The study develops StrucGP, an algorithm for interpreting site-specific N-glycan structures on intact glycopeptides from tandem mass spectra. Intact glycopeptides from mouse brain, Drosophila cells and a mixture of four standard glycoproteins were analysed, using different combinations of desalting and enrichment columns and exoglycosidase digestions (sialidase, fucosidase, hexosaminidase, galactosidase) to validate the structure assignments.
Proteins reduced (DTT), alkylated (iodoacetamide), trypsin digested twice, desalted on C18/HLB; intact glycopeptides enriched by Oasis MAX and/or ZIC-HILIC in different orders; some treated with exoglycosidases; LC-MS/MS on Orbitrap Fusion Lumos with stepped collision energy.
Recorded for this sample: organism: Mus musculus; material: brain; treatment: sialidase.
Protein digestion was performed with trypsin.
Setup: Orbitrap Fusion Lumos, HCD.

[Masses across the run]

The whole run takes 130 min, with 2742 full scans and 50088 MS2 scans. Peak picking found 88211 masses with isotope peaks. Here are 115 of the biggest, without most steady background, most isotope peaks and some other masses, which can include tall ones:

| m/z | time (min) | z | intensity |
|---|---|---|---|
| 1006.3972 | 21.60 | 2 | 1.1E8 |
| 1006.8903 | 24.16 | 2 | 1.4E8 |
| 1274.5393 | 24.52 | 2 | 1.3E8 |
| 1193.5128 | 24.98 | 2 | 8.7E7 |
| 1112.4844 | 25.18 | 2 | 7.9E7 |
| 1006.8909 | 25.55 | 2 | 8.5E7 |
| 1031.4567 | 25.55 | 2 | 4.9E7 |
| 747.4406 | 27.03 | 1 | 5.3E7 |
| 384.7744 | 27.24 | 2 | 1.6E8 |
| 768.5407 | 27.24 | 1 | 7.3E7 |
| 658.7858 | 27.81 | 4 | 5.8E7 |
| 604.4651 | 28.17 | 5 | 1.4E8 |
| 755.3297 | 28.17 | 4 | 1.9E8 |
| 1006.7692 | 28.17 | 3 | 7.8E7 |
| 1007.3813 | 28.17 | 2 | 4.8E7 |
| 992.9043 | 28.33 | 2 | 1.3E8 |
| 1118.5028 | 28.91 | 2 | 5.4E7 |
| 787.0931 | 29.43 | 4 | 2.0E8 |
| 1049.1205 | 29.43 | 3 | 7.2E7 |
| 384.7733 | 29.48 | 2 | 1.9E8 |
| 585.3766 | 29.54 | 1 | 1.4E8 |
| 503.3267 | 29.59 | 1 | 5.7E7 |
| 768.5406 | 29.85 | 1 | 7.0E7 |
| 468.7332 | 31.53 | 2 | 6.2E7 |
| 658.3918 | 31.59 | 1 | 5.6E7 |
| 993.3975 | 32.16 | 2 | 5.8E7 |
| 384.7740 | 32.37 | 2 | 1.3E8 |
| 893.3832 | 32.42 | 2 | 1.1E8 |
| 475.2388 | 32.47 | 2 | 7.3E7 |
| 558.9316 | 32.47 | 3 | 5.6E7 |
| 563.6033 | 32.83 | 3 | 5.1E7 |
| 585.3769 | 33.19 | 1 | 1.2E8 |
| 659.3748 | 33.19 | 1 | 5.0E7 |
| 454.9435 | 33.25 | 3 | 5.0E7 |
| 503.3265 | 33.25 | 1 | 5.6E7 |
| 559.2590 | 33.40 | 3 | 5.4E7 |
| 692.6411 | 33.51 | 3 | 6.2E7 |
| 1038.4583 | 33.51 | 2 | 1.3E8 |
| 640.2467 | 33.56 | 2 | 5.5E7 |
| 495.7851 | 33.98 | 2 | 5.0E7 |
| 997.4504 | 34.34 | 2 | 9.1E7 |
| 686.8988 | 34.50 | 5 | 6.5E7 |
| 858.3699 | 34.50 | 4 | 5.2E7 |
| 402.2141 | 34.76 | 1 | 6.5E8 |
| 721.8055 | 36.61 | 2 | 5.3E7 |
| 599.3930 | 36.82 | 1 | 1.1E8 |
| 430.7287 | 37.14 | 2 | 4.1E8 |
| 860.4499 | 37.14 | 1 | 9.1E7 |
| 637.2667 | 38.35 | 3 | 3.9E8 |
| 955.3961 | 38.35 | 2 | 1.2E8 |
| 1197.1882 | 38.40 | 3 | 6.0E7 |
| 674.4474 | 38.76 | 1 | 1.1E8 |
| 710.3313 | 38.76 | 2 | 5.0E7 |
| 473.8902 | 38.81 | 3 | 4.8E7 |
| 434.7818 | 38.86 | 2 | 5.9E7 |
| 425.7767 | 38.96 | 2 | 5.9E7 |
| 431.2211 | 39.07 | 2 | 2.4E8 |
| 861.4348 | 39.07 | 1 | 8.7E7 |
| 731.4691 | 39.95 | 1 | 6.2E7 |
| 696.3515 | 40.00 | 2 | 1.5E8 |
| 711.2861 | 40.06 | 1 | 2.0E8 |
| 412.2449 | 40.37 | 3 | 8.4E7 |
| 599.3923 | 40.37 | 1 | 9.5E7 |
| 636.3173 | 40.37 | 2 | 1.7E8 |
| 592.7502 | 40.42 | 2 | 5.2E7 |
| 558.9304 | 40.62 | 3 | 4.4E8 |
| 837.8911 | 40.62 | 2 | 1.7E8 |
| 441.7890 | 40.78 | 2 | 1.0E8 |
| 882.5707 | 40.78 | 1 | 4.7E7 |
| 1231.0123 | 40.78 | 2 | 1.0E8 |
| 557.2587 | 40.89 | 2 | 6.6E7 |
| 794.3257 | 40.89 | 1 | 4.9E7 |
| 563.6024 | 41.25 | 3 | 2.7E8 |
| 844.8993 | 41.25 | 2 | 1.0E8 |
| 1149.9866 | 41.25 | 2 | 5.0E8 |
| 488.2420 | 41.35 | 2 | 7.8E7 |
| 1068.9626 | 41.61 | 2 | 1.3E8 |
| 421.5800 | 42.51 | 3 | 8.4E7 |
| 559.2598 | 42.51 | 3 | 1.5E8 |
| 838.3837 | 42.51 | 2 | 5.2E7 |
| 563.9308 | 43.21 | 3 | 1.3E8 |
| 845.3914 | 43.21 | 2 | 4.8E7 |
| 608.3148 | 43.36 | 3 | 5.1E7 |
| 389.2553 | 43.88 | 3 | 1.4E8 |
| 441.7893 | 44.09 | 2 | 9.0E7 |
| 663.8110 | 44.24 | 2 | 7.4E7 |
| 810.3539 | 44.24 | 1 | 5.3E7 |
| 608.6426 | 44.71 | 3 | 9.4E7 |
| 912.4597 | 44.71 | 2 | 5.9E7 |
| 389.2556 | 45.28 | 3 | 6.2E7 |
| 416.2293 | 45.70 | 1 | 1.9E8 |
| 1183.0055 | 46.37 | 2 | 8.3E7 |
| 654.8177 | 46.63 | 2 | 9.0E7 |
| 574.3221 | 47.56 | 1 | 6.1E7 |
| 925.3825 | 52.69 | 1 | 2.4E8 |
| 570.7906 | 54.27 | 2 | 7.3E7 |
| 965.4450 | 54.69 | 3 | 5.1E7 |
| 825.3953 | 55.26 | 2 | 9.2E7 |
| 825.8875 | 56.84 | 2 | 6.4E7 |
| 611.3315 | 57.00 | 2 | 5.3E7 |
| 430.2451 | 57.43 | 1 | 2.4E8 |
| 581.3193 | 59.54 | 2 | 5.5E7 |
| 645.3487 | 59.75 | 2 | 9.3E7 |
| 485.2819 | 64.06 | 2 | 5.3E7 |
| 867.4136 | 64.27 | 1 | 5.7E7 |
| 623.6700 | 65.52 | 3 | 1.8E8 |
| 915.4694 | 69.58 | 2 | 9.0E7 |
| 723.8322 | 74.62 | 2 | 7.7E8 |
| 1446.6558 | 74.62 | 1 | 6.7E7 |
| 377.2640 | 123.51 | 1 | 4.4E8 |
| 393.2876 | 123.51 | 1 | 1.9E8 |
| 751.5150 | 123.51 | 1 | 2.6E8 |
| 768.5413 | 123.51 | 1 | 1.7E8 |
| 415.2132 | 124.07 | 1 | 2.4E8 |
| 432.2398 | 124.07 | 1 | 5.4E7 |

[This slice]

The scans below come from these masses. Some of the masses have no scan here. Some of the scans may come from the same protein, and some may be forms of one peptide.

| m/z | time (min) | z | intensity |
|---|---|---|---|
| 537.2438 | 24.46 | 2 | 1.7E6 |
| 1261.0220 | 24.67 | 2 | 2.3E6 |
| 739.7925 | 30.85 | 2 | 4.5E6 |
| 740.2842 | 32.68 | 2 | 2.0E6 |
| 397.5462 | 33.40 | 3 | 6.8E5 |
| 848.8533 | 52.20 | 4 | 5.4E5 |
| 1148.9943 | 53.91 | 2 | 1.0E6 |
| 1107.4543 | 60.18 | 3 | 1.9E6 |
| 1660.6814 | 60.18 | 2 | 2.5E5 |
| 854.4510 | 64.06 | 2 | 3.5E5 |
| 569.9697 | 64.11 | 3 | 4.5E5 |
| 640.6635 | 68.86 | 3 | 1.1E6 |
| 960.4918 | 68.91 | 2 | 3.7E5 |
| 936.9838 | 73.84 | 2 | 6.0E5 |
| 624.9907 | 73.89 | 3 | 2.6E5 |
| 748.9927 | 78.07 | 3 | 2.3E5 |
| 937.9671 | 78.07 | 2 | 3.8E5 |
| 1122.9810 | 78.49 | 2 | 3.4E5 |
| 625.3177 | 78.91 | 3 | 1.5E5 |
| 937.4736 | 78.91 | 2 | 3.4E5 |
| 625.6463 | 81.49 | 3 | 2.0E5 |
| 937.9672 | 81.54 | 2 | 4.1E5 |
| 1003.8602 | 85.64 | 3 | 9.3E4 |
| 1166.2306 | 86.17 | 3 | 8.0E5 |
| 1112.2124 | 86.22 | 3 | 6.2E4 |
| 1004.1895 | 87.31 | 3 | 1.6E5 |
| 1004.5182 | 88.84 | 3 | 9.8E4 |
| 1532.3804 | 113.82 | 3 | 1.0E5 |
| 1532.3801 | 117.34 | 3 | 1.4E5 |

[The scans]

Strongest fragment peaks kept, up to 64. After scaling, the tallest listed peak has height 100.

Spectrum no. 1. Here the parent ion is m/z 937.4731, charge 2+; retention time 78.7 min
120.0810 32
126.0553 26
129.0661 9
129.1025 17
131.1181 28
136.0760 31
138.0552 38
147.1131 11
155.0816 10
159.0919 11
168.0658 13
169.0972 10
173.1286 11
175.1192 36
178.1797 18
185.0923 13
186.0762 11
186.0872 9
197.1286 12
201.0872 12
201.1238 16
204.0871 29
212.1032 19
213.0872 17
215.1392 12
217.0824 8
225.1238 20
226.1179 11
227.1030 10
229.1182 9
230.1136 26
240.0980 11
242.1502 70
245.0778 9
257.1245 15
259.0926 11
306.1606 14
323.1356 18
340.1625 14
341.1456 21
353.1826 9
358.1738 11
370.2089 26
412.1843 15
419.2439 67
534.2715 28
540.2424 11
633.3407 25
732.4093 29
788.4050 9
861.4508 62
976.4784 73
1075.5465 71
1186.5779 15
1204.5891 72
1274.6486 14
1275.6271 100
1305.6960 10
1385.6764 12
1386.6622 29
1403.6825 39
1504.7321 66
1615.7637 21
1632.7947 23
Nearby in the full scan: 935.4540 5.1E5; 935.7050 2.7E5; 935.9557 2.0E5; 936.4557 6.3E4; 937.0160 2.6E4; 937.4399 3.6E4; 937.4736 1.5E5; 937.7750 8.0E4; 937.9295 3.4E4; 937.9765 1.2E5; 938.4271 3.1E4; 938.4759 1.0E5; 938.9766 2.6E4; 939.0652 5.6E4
Proposed sequence: LQQTQAQ(deam)VDEVVDIMR [almost certain, 99%]
Source protein: Vesicle-associated membrane protein 2 (Vamp2, P63044)
What each peak is: y1 (175.12), y2 (306.16), y3 (419.24), y4 (534.27), y5 (633.34), y6 (732.41), y7 (861.45), y8 (976.48), y9 (1075.55), y10 (1204.59), y11 (1275.63), y12 (1403.68), y13 (1504.73), y14 (1632.79), b2 (242.15), b3 (370.21), y10-H2O (1186.58), y12-H2O (1385.68), y12-NH3 (1386.66), y14-NH3 (1615.76), b2-NH3 (225.12), b3-NH3 (353.18), int(AQ(deam)) (201.09), int(Q(deam)V-CO) (201.12), int(QT-H2O) (212.10), int(DE-CO) (217.08), int(Q(deam)V) (229.12), int(QT) (230.11), int(DE) (245.08), int(QQ) (257.12), int(QQT-H2O) (340.16), int(QQT) (358.17)

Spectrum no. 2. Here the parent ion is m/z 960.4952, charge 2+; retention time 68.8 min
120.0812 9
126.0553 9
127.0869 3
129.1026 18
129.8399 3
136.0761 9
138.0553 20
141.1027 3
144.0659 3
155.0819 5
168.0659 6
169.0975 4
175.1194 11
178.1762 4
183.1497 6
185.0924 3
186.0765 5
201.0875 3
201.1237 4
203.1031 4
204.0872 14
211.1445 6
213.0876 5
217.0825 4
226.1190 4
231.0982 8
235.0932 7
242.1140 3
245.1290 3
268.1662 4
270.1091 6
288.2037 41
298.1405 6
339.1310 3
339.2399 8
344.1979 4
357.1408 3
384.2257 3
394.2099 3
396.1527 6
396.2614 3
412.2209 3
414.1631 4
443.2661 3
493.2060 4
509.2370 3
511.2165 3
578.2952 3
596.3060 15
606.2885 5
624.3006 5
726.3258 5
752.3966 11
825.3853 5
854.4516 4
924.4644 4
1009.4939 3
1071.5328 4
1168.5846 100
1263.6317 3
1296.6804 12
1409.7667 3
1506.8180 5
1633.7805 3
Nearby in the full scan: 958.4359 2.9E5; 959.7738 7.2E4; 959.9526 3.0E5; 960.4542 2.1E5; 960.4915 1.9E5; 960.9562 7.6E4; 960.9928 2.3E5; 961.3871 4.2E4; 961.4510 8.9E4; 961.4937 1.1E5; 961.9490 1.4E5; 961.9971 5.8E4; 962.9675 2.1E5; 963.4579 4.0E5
Proposed sequence: PDGSGPLKPFVVYC(cam)DIR [almost certain, 99%]
Source protein: Contactin-associated protein 1 (Cntnap1, O54991)
What each peak is: y1 (175.12), y2 (288.20), y5 (726.33), y7 (924.46), y8 (1071.53), y9 (1168.58), y10 (1296.68), y11 (1409.77), y12 (1506.82), y15++ (854.45), b2 (213.09), b3 (270.11), b4 (357.14), b5 (414.16), b6 (511.22), b7 (624.30), b8 (752.40), b4-H2O (339.13), b5-H2O (396.15), b6-H2O (493.21), b7-H2O (606.29), a2 (185.09), a3 (242.11), a7 (596.31), int(GP-CO) (127.09), int(GP) (155.08), int(PL-CO) (183.15), int(PL) (211.14), int(PF) (245.13), int(GPL) (268.17), int(PLK) (339.24), int(PFV) (344.20), int(GPLK) (396.26), int(PFVV) (443.27), Imm-F (120.08), Imm-Y (136.08)

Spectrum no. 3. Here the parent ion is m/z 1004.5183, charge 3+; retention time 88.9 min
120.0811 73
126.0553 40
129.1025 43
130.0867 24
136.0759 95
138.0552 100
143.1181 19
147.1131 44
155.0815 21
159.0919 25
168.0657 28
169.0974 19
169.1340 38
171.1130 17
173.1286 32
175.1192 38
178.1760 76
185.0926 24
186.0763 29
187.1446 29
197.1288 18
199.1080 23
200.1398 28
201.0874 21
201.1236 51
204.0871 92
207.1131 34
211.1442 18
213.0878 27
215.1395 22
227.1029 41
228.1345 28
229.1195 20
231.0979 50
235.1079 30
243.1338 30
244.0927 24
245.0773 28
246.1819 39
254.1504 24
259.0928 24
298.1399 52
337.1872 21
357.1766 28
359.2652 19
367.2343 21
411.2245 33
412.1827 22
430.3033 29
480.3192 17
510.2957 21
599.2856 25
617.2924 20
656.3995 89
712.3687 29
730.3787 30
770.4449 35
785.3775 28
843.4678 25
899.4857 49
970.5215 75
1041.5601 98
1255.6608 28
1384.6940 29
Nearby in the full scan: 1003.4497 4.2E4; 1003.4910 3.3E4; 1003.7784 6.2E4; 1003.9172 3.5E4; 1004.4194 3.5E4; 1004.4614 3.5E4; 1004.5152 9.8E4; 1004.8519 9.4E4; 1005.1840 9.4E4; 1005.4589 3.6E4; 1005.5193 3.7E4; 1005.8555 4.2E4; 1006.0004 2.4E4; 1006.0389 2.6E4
Proposed sequence: SFQ(deam)GPVLIGSAQ(deam)GGVNIEDVAAENPEAIVK [about even, 45%]; or SFQ(deam)GPVLIGSAQGGVN(deam)IEDVAAENPEAIVK [less likely, 35%]; or SFQ(deam)GPVLIGSAQGGVNIEDVAAENPEAIVK via the M+1 peak [less likely, 15%]
Source protein: Succinate--CoA ligase [ADP-forming] subunit beta, mitochondrial (Sucla2, Q9Z2I9)
What each peak is, taking the likeliest candidate: y1 (147.11), y2 (246.18), y3 (359.27), y4 (430.30), y6 (656.40), y7 (770.44), y8 (899.49), y9 (970.52), y10 (1041.56), y12 (1255.66), y13 (1384.69), b2 (235.11), b6 (617.29), b7 (730.38), b8 (843.47), y1-H2O (129.10), y1-NH3 (130.09), b6-H2O (599.29), b7-H2O (712.37), a2 (207.11), int(Q(deam)GG) (244.09), int(GPV) (254.15), int(PEA) (298.14), int(NIE) (357.18), int(GPVL) (367.23), int(PEAI) (411.22), int(AENP) (412.18), int(PVLIG) (480.32), int(PEAIV) (510.30), Imm-F (120.08)

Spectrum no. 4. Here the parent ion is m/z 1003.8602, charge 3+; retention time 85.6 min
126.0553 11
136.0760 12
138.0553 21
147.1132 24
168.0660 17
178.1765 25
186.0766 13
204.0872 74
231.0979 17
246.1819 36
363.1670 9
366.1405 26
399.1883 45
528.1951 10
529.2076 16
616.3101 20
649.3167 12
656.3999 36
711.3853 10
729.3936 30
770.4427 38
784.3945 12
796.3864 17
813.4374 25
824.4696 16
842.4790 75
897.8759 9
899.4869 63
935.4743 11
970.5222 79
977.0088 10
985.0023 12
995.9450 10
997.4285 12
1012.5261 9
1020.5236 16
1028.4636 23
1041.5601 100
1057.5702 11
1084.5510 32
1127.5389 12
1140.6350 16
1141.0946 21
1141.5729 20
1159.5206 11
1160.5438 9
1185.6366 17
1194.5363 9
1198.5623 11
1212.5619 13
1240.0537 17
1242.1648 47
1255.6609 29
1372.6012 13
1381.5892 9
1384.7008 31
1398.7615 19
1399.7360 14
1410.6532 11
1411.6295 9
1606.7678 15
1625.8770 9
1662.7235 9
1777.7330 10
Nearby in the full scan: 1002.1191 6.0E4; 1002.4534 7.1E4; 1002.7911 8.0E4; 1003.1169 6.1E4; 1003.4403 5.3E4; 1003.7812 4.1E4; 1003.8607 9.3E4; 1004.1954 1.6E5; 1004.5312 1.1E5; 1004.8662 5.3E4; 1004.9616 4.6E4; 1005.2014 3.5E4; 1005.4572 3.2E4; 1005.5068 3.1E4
Proposed sequence: SFQGPVLIGSAQGGVNIEDVAAENPEAIVK [almost certain, 99%]
Source protein: Succinate--CoA ligase [ADP-forming] subunit beta, mitochondrial (Sucla2, Q9Z2I9)
What each peak is: y1 (147.11), y2 (246.18), y6 (656.40), y7 (770.44), y9 (970.52), y10 (1041.56), y11 (1140.64), y12 (1255.66), y13 (1384.70), y19++ (977.01), y20++ (1012.53), y22++ (1084.55), y23++ (1141.09), b3 (363.17), b6 (616.31), b7 (729.39), b8 (842.48), b11 (1057.57), b12 (1185.64), b17 (1625.88), b7-H2O (711.39), b8-H2O (824.47)

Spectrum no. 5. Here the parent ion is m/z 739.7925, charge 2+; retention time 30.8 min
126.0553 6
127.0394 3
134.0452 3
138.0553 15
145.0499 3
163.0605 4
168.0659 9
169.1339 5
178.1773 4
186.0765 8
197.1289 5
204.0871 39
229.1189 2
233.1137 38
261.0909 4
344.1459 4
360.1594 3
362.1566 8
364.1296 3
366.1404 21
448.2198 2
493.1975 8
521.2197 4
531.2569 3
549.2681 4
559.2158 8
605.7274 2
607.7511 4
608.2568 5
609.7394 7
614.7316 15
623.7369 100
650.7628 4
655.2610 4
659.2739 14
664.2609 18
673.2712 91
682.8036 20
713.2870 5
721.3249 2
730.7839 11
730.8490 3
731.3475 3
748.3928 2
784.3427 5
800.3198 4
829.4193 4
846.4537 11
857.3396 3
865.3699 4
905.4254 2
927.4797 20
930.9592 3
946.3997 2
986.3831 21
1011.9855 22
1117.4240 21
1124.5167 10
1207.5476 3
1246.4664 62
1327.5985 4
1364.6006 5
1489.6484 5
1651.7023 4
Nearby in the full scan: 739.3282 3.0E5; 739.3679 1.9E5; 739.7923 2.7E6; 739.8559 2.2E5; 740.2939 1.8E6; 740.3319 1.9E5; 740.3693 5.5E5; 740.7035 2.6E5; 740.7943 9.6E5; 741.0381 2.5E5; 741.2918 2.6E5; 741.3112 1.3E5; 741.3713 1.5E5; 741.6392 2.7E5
Proposed sequence: GSSQHTDSGEMEVD [almost certain, 99%]
Source protein: Heat shock 70 kDa protein 4L (Hspa4l, P48722)
What each peak is: y1 (134.05), y2 (233.11), y3 (362.16), y4 (493.20), b7 (713.29), b8 (800.32), b9 (857.34), b10 (986.38), b11 (1117.42), b11++ (559.22), b12 (1246.47), b12++ (623.74), b13++ (673.27), y3-H2O (344.15), b12-H2O++ (614.73), b13-H2O++ (664.26), p-H2O++ (730.78), int(EV) (229.12), int(EM) (261.09), int(MEV) (360.16)

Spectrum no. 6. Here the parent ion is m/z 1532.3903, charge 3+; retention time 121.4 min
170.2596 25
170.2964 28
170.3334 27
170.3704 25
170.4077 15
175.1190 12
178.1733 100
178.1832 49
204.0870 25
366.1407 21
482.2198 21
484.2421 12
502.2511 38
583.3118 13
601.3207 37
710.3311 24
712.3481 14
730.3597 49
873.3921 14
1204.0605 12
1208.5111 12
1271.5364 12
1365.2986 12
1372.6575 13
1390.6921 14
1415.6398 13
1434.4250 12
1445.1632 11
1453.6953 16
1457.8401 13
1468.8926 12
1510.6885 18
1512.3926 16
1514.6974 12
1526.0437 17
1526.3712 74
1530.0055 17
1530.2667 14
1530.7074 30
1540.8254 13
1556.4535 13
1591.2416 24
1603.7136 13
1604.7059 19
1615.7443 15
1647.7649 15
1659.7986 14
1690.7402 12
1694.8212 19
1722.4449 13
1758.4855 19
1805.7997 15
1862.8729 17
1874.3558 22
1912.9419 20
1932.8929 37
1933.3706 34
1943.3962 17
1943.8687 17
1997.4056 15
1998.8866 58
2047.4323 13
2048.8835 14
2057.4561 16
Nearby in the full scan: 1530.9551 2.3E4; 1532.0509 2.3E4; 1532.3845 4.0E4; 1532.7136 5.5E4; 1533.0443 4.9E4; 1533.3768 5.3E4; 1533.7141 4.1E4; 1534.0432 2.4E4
Proposed sequence: VSDTVVEPYNAVLSIHQLIENTDAC(triox)FC(cam)IDNEALYDIC(cam)FR [less likely, 30%]; or something else [more likely than not, 70%]
Source protein: Tubulin beta-1 chain (Tubb1, A2AQ07), if the peptide is right
What each peak is: y1 (175.12), y3 (482.22), y5 (710.33), y6 (873.39), y11 (1415.64), y26++ (1604.71), y32++ (1933.37), y34++ (2047.43), b5 (502.25), b6 (601.32), b7 (730.36), b34++ (1943.40), b36++ (2057.46), y12-H2O (1510.69), b5-H2O (484.24), b6-H2O (583.31), b7-H2O (712.35), p-H2O+++ (1526.37)

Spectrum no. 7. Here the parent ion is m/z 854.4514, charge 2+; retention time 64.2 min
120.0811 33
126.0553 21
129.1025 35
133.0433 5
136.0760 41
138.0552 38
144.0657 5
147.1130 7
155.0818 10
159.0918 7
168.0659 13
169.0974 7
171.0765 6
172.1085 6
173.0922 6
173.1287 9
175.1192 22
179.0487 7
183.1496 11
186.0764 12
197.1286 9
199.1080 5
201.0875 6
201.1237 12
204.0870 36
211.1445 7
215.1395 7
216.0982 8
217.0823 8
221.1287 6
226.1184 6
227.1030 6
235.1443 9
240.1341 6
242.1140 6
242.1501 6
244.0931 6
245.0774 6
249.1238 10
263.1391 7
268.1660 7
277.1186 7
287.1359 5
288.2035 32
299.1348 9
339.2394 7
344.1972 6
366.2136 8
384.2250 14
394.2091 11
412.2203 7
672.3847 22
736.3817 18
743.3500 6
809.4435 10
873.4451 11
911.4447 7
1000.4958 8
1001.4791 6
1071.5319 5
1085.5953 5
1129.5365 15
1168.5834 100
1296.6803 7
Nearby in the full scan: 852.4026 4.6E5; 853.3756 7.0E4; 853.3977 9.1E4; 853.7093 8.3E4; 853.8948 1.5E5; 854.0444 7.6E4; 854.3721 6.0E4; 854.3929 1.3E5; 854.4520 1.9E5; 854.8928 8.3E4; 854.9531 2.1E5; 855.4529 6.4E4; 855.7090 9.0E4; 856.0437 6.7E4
Relative to scan 2, the neutral mass is about 212.09 Da lighter. The peaks in common include scan 2's y1, y2, y8, y9 and y10. Moved by the same mass: that scan's b6 to 299.13 (b4 here), b7 to 412.22 (b5 here).
Proposed sequence: GSGPLKPFVVYC(cam)DIR [highly likely, 90%]
Source protein: Contactin-associated protein 1 (Cntnap1, O54991)
What each peak is: y1 (175.12), y2 (288.20), y8 (1071.53), y9 (1168.58), y10 (1296.68), b4 (299.13), b5 (412.22), b5-H2O (394.21), a5 (384.23), int(SGP) (242.11), int(GPL) (268.17), int(PLK) (339.24), int(PFV) (344.20), Imm-F (120.08), Imm-C(cam) (133.04), Imm-Y (136.08)

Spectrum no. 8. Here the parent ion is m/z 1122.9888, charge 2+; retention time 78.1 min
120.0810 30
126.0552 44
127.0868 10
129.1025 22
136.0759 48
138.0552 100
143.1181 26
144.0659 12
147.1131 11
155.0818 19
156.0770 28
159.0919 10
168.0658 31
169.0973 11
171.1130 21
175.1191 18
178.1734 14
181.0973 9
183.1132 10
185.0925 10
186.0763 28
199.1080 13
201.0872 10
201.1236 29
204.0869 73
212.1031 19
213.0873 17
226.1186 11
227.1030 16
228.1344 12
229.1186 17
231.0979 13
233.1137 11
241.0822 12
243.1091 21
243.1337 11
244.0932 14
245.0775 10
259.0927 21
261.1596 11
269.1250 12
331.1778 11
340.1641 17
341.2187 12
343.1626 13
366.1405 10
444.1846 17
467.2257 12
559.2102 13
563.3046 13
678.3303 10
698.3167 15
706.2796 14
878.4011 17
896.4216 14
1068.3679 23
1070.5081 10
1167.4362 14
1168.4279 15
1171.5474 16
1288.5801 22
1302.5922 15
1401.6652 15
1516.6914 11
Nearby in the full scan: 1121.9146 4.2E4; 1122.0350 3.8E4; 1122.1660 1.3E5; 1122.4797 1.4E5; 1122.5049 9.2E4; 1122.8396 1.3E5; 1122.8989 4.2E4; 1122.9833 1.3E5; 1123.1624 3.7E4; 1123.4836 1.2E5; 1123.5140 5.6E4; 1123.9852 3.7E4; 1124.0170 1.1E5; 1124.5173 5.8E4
Proposed sequence: GPYC(cam)NHDIGGFFETGTWMR [more likely than not, 80%]; or something else [less likely, 20%]
Source protein: Contactin-associated protein 1 (Cntnap1, O54991), if the peptide is right
What each peak is: y1 (175.12), y11 (1288.58), y12 (1401.67), y13 (1516.69), b2 (155.08), a2 (127.09), Imm-F (120.08), Imm-Y (136.08), Imm-W (159.09)

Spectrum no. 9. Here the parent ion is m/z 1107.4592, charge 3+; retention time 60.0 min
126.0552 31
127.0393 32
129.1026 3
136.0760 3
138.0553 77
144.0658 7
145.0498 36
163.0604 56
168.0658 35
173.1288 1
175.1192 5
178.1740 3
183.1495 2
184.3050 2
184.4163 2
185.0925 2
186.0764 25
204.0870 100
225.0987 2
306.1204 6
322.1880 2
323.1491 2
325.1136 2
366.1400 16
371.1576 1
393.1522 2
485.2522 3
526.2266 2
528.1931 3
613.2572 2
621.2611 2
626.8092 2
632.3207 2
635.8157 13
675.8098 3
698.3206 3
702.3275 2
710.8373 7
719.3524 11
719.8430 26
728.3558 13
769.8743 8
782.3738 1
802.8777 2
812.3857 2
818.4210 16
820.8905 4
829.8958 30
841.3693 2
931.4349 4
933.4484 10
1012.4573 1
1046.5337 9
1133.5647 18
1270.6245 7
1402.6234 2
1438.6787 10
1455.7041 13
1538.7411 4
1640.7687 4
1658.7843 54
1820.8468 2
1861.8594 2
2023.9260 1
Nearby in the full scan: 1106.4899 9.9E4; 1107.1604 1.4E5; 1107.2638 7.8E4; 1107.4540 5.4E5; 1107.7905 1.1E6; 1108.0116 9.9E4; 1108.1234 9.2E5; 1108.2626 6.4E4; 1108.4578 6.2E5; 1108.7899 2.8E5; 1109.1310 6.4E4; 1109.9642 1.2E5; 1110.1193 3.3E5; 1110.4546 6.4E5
Proposed sequence: ANHSLDVSFYFR with an N-glycan of about 1865 Da, composition not settled [highly likely, 90%]
Source protein: Contactin-associated protein 1 (Cntnap1, O54991)
What each peak is: y1 (175.12), y2 (322.19), y3 (485.25), y4 (632.32), y5 (719.35), y6 (818.42), y7 (933.45), y8 (1046.53), y9 (1133.56), y10 (1270.62), y10++ (635.82), b3 (323.15), y5-NH3 (702.33), y10-H2O++ (626.81), b3-NH3 (306.12), b4-NH3 (393.15), b6-NH3 (621.26), oxonium HexNAc fragment (138.06), oxonium HexNAc fragment (144.07), oxonium HexNAc-2H2O (168.07), oxonium HexNAc-H2O (186.08), oxonium HexNAc (204.09), oxonium HexHexNAc (366.14), oxonium Hex2HexNAc (528.19), Y0++ (728.36), Y1++ (829.90), Y2++ (931.43), Y3++ (1012.46), Y0 (1455.70), Y1 (1658.78), Y2 (1861.86), Y3 (2023.93), int(HS) (225.10), Imm-Y (136.08)

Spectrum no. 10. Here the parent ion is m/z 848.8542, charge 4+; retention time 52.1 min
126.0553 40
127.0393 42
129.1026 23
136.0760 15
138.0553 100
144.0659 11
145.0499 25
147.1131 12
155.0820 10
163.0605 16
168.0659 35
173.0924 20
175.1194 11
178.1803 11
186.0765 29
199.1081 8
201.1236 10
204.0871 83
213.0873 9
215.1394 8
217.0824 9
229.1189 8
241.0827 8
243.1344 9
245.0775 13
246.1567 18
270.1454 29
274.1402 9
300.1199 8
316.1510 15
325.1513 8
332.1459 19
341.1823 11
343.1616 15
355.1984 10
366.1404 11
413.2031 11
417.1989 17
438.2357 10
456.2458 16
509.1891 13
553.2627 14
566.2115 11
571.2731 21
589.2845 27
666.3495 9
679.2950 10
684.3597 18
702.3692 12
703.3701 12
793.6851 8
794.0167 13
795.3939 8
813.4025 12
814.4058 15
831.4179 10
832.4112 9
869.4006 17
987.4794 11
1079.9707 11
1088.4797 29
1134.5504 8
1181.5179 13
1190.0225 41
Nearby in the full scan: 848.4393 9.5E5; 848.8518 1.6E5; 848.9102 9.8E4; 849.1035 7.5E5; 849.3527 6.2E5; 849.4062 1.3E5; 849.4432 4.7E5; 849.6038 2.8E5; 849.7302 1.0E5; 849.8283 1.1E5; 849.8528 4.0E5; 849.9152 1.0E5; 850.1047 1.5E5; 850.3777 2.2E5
Proposed sequence: unknown

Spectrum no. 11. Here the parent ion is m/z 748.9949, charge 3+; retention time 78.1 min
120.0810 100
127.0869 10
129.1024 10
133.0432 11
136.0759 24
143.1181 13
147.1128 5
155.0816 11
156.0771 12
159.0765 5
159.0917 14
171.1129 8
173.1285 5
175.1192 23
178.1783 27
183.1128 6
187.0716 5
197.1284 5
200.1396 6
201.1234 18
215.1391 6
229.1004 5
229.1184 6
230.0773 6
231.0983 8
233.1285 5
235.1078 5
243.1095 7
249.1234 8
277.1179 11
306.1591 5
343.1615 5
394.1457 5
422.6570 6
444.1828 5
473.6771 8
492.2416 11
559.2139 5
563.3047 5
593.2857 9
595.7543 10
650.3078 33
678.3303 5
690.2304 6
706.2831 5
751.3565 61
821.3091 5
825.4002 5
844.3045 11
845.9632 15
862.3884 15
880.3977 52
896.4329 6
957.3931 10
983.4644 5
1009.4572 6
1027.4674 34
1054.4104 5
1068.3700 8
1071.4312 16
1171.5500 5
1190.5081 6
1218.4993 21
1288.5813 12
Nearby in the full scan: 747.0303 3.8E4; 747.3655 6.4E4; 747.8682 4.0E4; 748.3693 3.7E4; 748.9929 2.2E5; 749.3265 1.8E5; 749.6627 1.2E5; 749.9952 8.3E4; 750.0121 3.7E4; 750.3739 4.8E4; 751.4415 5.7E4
Proposed sequence: GPYC(cam)NHDIGGFFETGTWMR [almost certain, 99%]
Source protein: Contactin-associated protein 1 (Cntnap1, O54991)
What each peak is: y1 (175.12), y2 (306.16), y3 (492.24), y4 (593.29), y5 (650.31), y6 (751.36), y7 (880.40), y8 (1027.47), y11 (1288.58), b2 (155.08), b7 (844.30), b7++ (422.66), b8 (957.39), b10 (1071.43), b11 (1218.50), y7-H2O (862.39), y8-H2O (1009.46), b10-NH3 (1054.41), a2 (127.09), a11 (1190.51), int(IG-CO) (143.12), int(TG) (159.08), int(IG) (171.11), int(DI-CO) (201.12), int(DI) (229.12), int(ET) (231.10), int(FE-CO) (249.12), int(FE) (277.12), int(DIGG) (343.16), Imm-F (120.08), Imm-C(cam) (133.04), Imm-Y (136.08), Imm-W (159.09)

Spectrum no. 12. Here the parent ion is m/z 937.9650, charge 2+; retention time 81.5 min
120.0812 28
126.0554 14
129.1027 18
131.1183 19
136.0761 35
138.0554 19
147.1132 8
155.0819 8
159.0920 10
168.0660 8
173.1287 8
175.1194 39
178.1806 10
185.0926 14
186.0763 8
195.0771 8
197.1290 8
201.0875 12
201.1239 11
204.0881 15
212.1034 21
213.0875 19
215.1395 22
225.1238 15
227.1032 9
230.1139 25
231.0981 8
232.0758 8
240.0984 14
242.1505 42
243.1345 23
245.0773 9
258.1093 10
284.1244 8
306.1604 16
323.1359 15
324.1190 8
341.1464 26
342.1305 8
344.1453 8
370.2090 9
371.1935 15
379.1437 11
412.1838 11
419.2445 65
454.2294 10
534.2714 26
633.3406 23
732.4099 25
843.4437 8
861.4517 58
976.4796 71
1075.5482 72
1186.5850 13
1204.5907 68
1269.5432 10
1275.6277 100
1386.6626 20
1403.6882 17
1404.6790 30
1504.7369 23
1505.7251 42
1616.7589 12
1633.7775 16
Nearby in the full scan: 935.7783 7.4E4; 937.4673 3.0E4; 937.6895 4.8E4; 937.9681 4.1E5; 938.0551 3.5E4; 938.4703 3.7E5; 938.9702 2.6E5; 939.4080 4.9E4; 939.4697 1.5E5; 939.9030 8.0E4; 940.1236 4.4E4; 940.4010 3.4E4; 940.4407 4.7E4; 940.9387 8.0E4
Against scan 1, this peptide measures about 0.98 Da heavier. Recurring here: scan 1's y6, y7, y8, y9, y10, y11, y12 and y13. Moved by the same mass: scan 1's b3 to 371.19, y14 to 1633.78.
Proposed sequence: LQQ(deam)TQAQ(deam)VDEVVDIMR [highly likely, 85%]; or LQQTQ(deam)AQ(deam)VDEVVDIMR [less likely, 10%]
The fragments leave the site open.
Source protein: Vesicle-associated membrane protein 2 (Vamp2, P63044)
What each peak is, taking the likeliest candidate: y1 (175.12), y2 (306.16), y3 (419.24), y4 (534.27), y5 (633.34), y6 (732.41), y7 (861.45), y8 (976.48), y9 (1075.55), y10 (1204.59), y11 (1275.63), y12 (1403.69), y13 (1504.74), y14 (1633.78), b2 (242.15), b3 (371.19), y7-H2O (843.44), y10-H2O (1186.59), y12-NH3 (1386.66), y14-NH3 (1616.76), b2-NH3 (225.12), b4-H2O (454.23), int(AQ(deam)) (201.09), int(TQ-H2O) (212.10), int(Q(deam)T-H2O) (213.09), int(TQ) (230.11), int(Q(deam)T) (231.10), int(DE) (245.08), int(QQ(deam)) (258.11), int(Q(deam)VD) (344.15)

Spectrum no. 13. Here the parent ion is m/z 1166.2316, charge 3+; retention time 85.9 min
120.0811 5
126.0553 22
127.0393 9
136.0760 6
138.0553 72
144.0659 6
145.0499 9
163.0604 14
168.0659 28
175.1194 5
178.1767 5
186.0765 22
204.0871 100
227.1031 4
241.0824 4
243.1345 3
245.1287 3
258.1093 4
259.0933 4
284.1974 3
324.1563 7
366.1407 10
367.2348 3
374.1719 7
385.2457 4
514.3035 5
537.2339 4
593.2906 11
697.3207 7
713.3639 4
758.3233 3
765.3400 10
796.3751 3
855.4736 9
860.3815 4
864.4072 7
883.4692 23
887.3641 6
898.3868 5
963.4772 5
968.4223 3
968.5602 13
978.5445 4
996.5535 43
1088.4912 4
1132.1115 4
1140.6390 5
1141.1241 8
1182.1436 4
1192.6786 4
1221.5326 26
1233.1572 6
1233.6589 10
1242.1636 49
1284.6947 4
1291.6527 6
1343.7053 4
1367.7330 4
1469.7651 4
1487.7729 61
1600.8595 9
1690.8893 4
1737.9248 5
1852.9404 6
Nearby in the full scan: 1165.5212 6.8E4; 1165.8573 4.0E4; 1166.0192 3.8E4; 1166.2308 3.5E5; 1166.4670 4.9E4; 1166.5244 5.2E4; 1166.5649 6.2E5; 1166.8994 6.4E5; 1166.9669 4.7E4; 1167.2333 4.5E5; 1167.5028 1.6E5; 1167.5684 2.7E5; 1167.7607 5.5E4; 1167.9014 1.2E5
Proposed sequence: GLLTFVDHLPVTQVVVGDTN(HexNAc2Hex5)R [highly likely, 90%]
Source protein: Contactin-associated protein 1 (Cntnap1, O54991)
What each peak is: y1 (175.12), y12 (1284.69), b3 (284.20), b4 (385.25), b8 (883.47), b9 (996.55), b11 (1192.68), b4-H2O (367.23), b5-H2O (514.30), b9-H2O (978.54), a8 (855.47), a9 (968.56), oxonium HexNAc fragment (138.06), oxonium HexNAc fragment (144.07), oxonium HexNAc-2H2O (168.07), oxonium HexNAc-H2O (186.08), oxonium HexNAc (204.09), oxonium HexHexNAc (366.14), Y1++ (1242.16), Y2++ (1343.71), Imm-F (120.08)

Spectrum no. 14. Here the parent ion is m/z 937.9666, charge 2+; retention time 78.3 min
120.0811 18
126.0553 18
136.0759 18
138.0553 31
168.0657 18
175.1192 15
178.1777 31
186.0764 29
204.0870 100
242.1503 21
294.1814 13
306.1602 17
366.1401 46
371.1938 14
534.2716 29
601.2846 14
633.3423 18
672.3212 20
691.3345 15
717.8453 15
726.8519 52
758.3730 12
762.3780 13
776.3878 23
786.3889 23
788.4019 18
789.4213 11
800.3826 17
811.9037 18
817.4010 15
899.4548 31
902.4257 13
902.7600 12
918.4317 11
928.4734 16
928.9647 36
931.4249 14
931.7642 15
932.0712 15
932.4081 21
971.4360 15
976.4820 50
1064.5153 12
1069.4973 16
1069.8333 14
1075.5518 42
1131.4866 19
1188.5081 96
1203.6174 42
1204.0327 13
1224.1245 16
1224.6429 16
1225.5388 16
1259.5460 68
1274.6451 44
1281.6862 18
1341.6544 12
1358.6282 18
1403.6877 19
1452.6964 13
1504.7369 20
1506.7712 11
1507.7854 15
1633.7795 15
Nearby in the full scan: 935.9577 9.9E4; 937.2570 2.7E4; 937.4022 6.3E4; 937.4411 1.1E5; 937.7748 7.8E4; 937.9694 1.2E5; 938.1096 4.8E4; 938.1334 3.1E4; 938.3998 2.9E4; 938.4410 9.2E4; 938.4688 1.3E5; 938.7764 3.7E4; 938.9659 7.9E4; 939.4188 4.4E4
The same precursor as scan 12, but 3 min earlier. A modification may sit on another residue here, which would move the fragments between the two sites. Shared peaks include scan 12's y2, y4, y5, y8, y9, y12, y13 and y14.
Proposed sequence: LQQ(deam)TQ(deam)AQVDEVVDIMR [almost certain, 98%]
Source protein: Vesicle-associated membrane protein 2 (Vamp2, P63044)
What each peak is: y1 (175.12), y2 (306.16), y4 (534.27), y5 (633.34), y8 (976.48), y9 (1075.55), y10 (1203.62), y11 (1274.65), y12 (1403.69), y13 (1504.74), y14 (1633.78), y14++ (817.40), b2 (242.15), b3 (371.19), b5 (601.28), b6 (672.32), b7 (800.38), b8 (899.45), b12 (1341.65), p-H2O++ (928.96)

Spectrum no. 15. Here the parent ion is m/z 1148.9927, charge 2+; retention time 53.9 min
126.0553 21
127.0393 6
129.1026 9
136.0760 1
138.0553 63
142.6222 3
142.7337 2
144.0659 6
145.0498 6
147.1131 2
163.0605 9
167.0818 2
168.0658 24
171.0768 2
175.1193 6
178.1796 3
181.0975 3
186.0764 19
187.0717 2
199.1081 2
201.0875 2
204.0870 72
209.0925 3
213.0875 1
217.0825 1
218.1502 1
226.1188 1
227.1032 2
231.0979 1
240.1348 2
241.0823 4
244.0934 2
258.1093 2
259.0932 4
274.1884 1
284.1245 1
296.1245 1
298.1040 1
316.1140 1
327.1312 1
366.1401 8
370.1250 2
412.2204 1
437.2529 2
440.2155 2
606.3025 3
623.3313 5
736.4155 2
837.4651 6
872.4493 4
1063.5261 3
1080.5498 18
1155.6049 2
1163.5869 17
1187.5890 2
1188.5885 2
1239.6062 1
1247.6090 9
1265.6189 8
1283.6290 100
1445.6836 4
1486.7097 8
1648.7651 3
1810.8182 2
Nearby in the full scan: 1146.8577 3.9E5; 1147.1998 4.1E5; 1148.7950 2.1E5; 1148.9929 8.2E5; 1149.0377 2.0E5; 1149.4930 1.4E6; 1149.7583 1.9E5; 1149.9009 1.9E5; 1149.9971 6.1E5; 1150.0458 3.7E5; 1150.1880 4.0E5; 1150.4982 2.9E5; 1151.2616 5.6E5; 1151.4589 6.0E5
Proposed sequence: N(HexNAc2Hex5)ETIWYVR [highly likely, 90%]
Source protein: V-type proton ATPase subunit e 2 (Atp6v0e2, Q91XE7)
What each peak is: y1 (175.12), y2 (274.19), y3 (437.25), y4 (623.33), y5 (736.42), y6 (837.47), b2 (244.09), y4-NH3 (606.30), b3-H2O (327.13), b4-H2O (440.22), oxonium HexNAc fragment (138.06), oxonium HexNAc fragment (144.07), oxonium HexNAc-2H2O (168.07), oxonium HexNAc-H2O (186.08), oxonium HexNAc (204.09), oxonium HexHexNAc (366.14), Y0 (1080.55), Y1 (1283.63), Y2 (1486.71), Y3 (1648.77), Y4 (1810.82), int(ET-H2O) (213.09), int(ET) (231.10), Imm-Y (136.08)

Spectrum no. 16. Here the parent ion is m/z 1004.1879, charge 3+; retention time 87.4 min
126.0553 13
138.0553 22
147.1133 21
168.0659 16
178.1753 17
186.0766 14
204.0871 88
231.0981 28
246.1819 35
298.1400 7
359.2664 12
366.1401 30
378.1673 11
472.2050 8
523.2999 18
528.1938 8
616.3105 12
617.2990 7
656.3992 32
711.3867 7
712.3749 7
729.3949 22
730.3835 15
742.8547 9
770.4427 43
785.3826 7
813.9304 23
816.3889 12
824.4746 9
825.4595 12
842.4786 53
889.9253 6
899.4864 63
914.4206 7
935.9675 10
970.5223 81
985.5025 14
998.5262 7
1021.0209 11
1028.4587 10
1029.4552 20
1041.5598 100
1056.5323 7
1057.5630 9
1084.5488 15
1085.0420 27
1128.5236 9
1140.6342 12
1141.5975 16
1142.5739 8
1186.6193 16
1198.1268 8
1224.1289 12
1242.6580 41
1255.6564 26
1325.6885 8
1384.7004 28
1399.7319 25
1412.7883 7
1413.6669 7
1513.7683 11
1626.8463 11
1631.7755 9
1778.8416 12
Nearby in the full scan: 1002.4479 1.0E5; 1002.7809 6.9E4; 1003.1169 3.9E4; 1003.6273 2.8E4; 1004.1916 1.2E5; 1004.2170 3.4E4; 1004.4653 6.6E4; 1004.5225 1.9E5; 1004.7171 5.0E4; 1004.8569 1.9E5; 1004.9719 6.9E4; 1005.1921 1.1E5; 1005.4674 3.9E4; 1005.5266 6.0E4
Compared with scan 4, this peptide measures about 0.98 Da heavier. The peaks in common include that scan's y2, y6, y7, y9, y10, y11, y12 and y13. Shifted by that mass, divided by the ion's charge: scan 4's b12 to 1186.62, b17 to 1626.85, y22++ to 1085.04.
Proposed sequence: SFQGPVLIGSAQ(deam)GGVNIEDVAAENPEAIVK [highly likely, 95%]
Source protein: Succinate--CoA ligase [ADP-forming] subunit beta, mitochondrial (Sucla2, Q9Z2I9)
What each peak is: y1 (147.11), y2 (246.18), y3 (359.27), y6 (656.40), y7 (770.44), y9 (970.52), y10 (1041.56), y11 (1140.63), y12 (1255.66), y13 (1384.70), y21++ (1056.53), y22++ (1085.04), y24++ (1198.13), b6 (616.31), b7 (729.39), b8 (842.48), b11 (1057.56), b12 (1186.62), b15 (1399.73), b16 (1513.77), b17 (1626.85), b7-H2O (711.39), b7-NH3 (712.37), b8-H2O (824.47), b8-NH3 (825.46), int(PEA) (298.14), int(NIED) (472.21)

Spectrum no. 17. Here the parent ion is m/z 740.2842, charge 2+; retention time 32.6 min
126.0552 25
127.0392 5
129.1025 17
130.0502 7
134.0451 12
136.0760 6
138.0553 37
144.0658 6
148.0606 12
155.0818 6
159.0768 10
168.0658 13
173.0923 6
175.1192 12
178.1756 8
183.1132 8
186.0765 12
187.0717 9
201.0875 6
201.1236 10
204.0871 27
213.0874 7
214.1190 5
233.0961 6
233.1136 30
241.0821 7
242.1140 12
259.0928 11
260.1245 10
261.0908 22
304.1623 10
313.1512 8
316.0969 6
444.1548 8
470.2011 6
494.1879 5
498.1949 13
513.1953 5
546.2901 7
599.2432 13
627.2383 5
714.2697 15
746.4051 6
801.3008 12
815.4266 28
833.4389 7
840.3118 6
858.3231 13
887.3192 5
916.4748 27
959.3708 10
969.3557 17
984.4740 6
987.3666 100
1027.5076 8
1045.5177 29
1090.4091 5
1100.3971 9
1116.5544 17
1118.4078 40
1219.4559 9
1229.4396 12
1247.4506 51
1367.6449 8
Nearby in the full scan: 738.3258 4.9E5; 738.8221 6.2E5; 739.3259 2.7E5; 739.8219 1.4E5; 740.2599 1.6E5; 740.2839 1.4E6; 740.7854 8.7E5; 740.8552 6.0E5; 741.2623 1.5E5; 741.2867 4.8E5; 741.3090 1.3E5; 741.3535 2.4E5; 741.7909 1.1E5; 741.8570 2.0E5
Against scan 5, this peptide measures about 0.98 Da heavier. The peaks in common include scan 5's y1 and y2. Moved by the same mass: that scan's b7 to 714.27, b8 to 801.30, b9 to 858.32, b10 to 987.37, b11 to 1118.41.
Proposed sequence: GSSQ(deam)HTDSGEMEVD [highly likely, 95%]
Source protein: Heat shock 70 kDa protein 4L (Hspa4l, P48722)
What each peak is: y1 (134.05), y2 (233.11), b5 (498.19), b6 (599.24), b7 (714.27), b8 (801.30), b9 (858.32), b10 (987.37), b10++ (494.19), b11 (1118.41), b12 (1247.45), b9-H2O (840.31), b10-H2O (969.36), b11-H2O (1100.40), b12-H2O (1229.44), a5 (470.20), a10 (959.37), a11 (1090.41), a12 (1219.46)

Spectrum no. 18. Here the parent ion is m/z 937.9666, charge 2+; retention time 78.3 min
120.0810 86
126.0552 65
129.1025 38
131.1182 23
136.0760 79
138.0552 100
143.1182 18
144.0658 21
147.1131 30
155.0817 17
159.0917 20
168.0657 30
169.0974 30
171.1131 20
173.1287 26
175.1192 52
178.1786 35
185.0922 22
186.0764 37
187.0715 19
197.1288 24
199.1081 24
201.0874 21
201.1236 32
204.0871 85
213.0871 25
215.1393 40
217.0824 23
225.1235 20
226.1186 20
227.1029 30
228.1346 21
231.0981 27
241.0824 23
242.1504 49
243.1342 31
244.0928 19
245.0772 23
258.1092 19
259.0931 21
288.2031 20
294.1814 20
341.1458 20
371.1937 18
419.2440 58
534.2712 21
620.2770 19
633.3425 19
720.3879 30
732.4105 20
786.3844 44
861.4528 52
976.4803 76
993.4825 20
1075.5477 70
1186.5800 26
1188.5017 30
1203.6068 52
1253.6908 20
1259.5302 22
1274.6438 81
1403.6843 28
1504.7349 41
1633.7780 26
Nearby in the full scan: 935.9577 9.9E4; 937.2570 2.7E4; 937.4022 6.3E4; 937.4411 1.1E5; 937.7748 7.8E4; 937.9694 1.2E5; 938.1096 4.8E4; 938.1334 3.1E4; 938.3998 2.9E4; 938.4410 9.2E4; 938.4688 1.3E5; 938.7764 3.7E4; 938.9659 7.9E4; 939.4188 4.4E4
Same precursor as scan 14 and at about the same time. The peaks in common include that scan's y5, y8, y9, y10, y11, y12, y13 and y14.
Proposed sequence: LQQ(deam)TQ(deam)AQVDEVVDIMR [almost certain, 98%]
Source protein: Vesicle-associated membrane protein 2 (Vamp2, P63044)
What each peak is: y1 (175.12), y3 (419.24), y4 (534.27), y5 (633.34), y6 (732.41), y7 (861.45), y8 (976.48), y9 (1075.55), y10 (1203.61), y11 (1274.64), y12 (1403.68), y13 (1504.73), y14 (1633.78), b2 (242.15), b3 (371.19), y10-NH3 (1186.58), b2-NH3 (225.12)

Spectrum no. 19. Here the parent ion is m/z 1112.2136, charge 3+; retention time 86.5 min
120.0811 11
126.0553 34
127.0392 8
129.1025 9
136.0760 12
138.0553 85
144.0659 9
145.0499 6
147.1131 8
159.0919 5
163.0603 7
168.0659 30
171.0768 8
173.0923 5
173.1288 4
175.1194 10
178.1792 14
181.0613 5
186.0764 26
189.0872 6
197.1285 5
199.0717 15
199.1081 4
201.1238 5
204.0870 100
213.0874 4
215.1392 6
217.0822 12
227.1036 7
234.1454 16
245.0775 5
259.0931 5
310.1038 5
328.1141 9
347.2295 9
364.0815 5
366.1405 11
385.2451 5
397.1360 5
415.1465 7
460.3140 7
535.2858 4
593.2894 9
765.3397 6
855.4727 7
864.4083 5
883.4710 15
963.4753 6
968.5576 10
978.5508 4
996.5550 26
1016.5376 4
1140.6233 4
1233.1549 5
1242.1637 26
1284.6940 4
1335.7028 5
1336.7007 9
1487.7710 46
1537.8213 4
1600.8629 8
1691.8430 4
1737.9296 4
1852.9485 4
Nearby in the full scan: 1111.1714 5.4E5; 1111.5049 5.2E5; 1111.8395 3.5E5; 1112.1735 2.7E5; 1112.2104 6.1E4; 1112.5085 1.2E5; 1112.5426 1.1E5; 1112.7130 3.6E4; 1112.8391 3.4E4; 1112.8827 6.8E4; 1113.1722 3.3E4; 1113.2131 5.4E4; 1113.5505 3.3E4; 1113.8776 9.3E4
Proposed sequence: GLLTFVDHLPVTQVVVGDTN(HexNAc2Hex4)R [highly likely, 90%]
Source protein: Contactin-associated protein 1 (Cntnap1, O54991)
What each peak is: y1 (175.12), y12 (1284.69), b4 (385.25), b8 (883.47), b9 (996.56), b9-H2O (978.55), a8 (855.47), a9 (968.56), oxonium HexNAc fragment (138.06), oxonium HexNAc fragment (144.07), oxonium HexNAc-2H2O (168.07), oxonium HexNAc-H2O (186.08), oxonium HexNAc (204.09), oxonium HexHexNAc (366.14), Y0++ (1140.62), Y1++ (1242.16), int(VT-CO) (173.13), int(DT-CO) (189.09), int(PV) (197.13), int(DT-H2O) (199.07), int(VT) (201.12), int(LT) (215.14), int(DT) (217.08), Imm-F (120.08)

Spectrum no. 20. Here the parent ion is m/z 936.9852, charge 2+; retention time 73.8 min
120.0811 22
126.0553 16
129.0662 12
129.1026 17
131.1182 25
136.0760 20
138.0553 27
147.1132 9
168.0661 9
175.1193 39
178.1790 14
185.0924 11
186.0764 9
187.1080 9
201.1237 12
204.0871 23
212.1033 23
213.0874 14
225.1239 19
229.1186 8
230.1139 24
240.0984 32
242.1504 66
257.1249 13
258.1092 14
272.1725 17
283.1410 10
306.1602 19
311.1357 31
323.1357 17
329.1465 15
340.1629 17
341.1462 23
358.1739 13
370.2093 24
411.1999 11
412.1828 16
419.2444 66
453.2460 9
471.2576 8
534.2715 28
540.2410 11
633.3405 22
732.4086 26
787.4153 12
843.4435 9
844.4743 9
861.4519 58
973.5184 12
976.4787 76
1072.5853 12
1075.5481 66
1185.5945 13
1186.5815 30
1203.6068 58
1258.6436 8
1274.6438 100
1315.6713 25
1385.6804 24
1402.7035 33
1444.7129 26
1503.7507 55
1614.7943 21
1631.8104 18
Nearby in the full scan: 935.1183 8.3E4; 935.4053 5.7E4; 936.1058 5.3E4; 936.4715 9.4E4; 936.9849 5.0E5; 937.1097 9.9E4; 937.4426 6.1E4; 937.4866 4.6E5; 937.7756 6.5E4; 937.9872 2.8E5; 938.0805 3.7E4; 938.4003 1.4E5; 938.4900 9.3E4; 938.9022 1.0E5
Against scan 1, this peptide measures about 0.98 Da lighter. Shared peaks include that scan's y2, y3, y4, y5, y6, y7, y8 and y9. Shifted by that mass: scan 1's y10 to 1203.61, y11 to 1274.64, y12 to 1402.70, y13 to 1503.75, y14 to 1631.81.
Proposed sequence: LQQTQAQVDEVVDIMR [almost certain, 99%]
Source protein: Vesicle-associated membrane protein 2 (Vamp2, P63044)
What each peak is: y1 (175.12), y2 (306.16), y3 (419.24), y4 (534.27), y5 (633.34), y6 (732.41), y7 (861.45), y8 (976.48), y9 (1075.55), y10 (1203.61), y11 (1274.64), y12 (1402.70), y13 (1503.75), y14 (1631.81), b2 (242.15), b3 (370.21), b4 (471.26), y7-H2O (843.44), y10-H2O (1185.59), y10-NH3 (1186.58), y12-NH3 (1385.68), y14-NH3 (1614.79), b2-NH3 (225.12), b4-H2O (453.25), int(EV-CO) (201.12), int(QT-H2O) (212.10), int(EV) (229.12), int(QT) (230.11), int(QQ) (257.12), int(QQT-H2O) (340.16), int(QQT) (358.17)

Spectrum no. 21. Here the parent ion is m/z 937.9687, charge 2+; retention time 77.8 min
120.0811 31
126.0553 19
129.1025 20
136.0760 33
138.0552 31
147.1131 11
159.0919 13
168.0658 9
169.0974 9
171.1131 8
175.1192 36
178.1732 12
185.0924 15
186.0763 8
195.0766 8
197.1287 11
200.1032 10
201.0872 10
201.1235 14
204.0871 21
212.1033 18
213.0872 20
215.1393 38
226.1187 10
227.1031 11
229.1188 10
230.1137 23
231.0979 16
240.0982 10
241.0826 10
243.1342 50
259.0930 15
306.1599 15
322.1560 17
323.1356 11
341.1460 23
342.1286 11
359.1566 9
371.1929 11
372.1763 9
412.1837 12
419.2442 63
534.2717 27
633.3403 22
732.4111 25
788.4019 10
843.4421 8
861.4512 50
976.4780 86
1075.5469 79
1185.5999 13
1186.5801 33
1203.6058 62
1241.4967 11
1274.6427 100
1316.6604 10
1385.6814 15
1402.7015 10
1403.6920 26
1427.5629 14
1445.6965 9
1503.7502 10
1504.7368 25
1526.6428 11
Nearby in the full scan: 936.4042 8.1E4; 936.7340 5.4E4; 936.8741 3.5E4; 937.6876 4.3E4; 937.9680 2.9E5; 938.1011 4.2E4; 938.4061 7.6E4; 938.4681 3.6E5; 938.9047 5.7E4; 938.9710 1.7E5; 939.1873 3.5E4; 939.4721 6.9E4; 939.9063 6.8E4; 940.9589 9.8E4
The same precursor as scan 14 and at about the same time. A modification may sit on another residue here, which would move the fragments between the two sites. Recurring here: scan 14's y1, y2, y4, y5, y8, y9, y10 and y11.
Proposed sequence: LQ(deam)Q(deam)TQAQVDEVVDIMR [about even, 60%]; or LQ(deam)QTQ(deam)AQVDEVVDIMR [less likely, 20%]; or LQ(deam)QTQAQVDEVVDIMR via the M+1 peak [less likely, 15%]
Source protein: Vesicle-associated membrane protein 2 (Vamp2, P63044)
What each peak is, taking the likeliest candidate: y1 (175.12), y2 (306.16), y3 (419.24), y4 (534.27), y5 (633.34), y6 (732.41), y7 (861.45), y8 (976.48), y9 (1075.55), y10 (1203.61), y11 (1274.64), y12 (1402.70), y13 (1503.75), b2 (243.13), b3 (372.18), y7-H2O (843.44), y10-H2O (1185.60), y10-NH3 (1186.58), y12-NH3 (1385.68), a2 (215.14), int(QA) (200.10), int(EV-CO) (201.12), int(TQ-H2O) (212.10), int(Q(deam)T-H2O) (213.09), int(EV) (229.12), int(TQ) (230.11), int(Q(deam)T) (231.10), int(Q(deam)Q(deam)) (259.09), int(Q(deam)TQ-H2O) (341.15), int(Q(deam)TQ) (359.16)

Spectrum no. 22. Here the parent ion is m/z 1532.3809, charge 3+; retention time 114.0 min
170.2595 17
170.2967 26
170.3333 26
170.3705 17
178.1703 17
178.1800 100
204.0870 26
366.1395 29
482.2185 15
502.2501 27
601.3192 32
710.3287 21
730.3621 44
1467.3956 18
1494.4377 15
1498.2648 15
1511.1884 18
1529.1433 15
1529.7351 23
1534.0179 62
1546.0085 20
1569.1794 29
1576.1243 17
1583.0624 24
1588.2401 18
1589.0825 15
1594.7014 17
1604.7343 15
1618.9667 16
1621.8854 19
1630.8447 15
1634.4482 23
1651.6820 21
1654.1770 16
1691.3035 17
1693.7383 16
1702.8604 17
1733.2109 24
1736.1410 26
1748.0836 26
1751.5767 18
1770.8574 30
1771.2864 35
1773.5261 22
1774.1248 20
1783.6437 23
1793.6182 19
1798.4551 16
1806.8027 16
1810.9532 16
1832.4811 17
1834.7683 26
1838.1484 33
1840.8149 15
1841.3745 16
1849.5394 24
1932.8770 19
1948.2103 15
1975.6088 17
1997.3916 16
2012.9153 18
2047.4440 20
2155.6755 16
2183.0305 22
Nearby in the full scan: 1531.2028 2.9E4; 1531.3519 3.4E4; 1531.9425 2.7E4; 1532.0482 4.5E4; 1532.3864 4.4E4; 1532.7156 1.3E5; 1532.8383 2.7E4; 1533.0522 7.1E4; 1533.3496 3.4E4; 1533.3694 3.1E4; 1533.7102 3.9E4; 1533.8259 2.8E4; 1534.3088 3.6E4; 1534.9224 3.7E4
Proposed sequence: VSDTVVEPYNAVLSIHQLIENTDAC(triox)FC(cam)IDNEALYDIC(cam)FR [less likely, 25%]; or something else [more likely than not, 75%]
Source protein: Tubulin beta-1 chain (Tubb1, A2AQ07), if the peptide is right
What each peak is: y3 (482.22), y5 (710.33), y34++ (2047.44), b5 (502.25), b6 (601.32), b7 (730.36)

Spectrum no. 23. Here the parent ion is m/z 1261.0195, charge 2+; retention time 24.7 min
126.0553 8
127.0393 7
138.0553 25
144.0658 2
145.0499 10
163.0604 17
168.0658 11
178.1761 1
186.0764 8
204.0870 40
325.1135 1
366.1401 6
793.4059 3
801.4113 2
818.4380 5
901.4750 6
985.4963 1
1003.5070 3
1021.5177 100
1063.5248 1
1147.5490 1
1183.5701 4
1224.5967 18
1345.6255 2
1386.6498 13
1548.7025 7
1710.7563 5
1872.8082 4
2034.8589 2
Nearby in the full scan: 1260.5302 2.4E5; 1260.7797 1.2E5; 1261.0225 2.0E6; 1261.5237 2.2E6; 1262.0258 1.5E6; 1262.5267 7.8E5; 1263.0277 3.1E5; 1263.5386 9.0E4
Proposed sequence: not identified

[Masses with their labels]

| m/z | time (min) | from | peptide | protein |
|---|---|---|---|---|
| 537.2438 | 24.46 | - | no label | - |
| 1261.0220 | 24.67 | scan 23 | no label | - |
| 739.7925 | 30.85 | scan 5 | GSSQHTDSGEMEVD | Hspa4l |
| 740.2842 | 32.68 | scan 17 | GSSQ(deam)HTDSGEMEVD | Hspa4l |
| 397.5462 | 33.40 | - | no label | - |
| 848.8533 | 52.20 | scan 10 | no label | - |
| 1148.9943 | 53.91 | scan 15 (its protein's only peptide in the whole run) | N(HexNAc2Hex5)ETIWYVR | Atp6v0e2 (rests on one peptide) |
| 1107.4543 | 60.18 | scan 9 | ANHSLDVSFYFR with an N-glycan of about 1865 Da, composition not settled | Cntnap1 |
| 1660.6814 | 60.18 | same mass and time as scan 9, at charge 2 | ANHSLDVSFYFR carrying about 1865 Da of N-glycan of unsettled composition | Cntnap1 |
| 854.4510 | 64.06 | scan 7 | GSGPLKPFVVYC(cam)DIR | Cntnap1 |
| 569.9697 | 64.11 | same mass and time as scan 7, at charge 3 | GSGPLKPFVVYC(cam)DIR | Cntnap1 |
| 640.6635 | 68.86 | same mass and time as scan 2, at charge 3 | PDGSGPLKPFVVYC(cam)DIR | Cntnap1 |
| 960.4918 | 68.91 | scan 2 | PDGSGPLKPFVVYC(cam)DIR | Cntnap1 |
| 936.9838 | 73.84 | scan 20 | LQQTQAQVDEVVDIMR | Vamp2 |
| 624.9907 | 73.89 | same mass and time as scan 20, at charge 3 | LQQTQAQVDEVVDIMR | Vamp2 |
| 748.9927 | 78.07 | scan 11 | GPYC(cam)NHDIGGFFETGTWMR | Cntnap1 |
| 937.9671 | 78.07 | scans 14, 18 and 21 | LQQ(deam)TQ(deam)AQVDEVVDIMR | Vamp2 |
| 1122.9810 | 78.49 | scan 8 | GPYC(cam)NHDIGGFFETGTWMR (uncertain) | Cntnap1, if the peptide is right |
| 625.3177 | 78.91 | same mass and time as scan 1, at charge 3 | LQQTQAQ(deam)VDEVVDIMR | Vamp2 |
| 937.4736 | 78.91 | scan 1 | LQQTQAQ(deam)VDEVVDIMR | Vamp2 |
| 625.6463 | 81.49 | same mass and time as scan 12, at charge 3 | LQQ(deam)TQAQ(deam)VDEVVDIMR (site uncertain) | Vamp2 |
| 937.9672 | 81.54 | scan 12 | LQQ(deam)TQAQ(deam)VDEVVDIMR (site uncertain) | Vamp2 |
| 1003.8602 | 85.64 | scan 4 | SFQGPVLIGSAQGGVNIEDVAAENPEAIVK | Sucla2 |
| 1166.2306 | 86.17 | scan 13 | GLLTFVDHLPVTQVVVGDTN(HexNAc2Hex5)R | Cntnap1 |
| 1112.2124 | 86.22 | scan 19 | GLLTFVDHLPVTQVVVGDTN(HexNAc2Hex4)R | Cntnap1 |
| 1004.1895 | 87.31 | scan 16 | SFQGPVLIGSAQ(deam)GGVNIEDVAAENPEAIVK | Sucla2 |
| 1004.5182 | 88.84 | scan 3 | SFQ(deam)GPVLIGSAQ(deam)GGVNIEDVAAENPEAIVK (modification uncertain) | Sucla2 |
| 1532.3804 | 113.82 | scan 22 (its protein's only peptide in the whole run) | VSDTVVEPYNAVLSIHQLIENTDAC(triox)FC(cam)IDNEALYDIC(cam)FR (only a guess) | Tubb1, if the peptide is right (rests on one peptide) |
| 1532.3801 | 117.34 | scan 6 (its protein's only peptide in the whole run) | VSDTVVEPYNAVLSIHQLIENTDAC(triox)FC(cam)IDNEALYDIC(cam)FR (only a guess) | Tubb1, if the peptide is right (rests on one peptide) |

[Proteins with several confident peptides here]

- Scans 2, 7, 9, 11, 13 and 19: 5 peptides of Contactin-associated protein 1 (Cntnap1, O54991). These scans cover residues 603-619, 745-765, 804-815 and 993-1011 of its 1385 residues. Scan 8 may belong here too.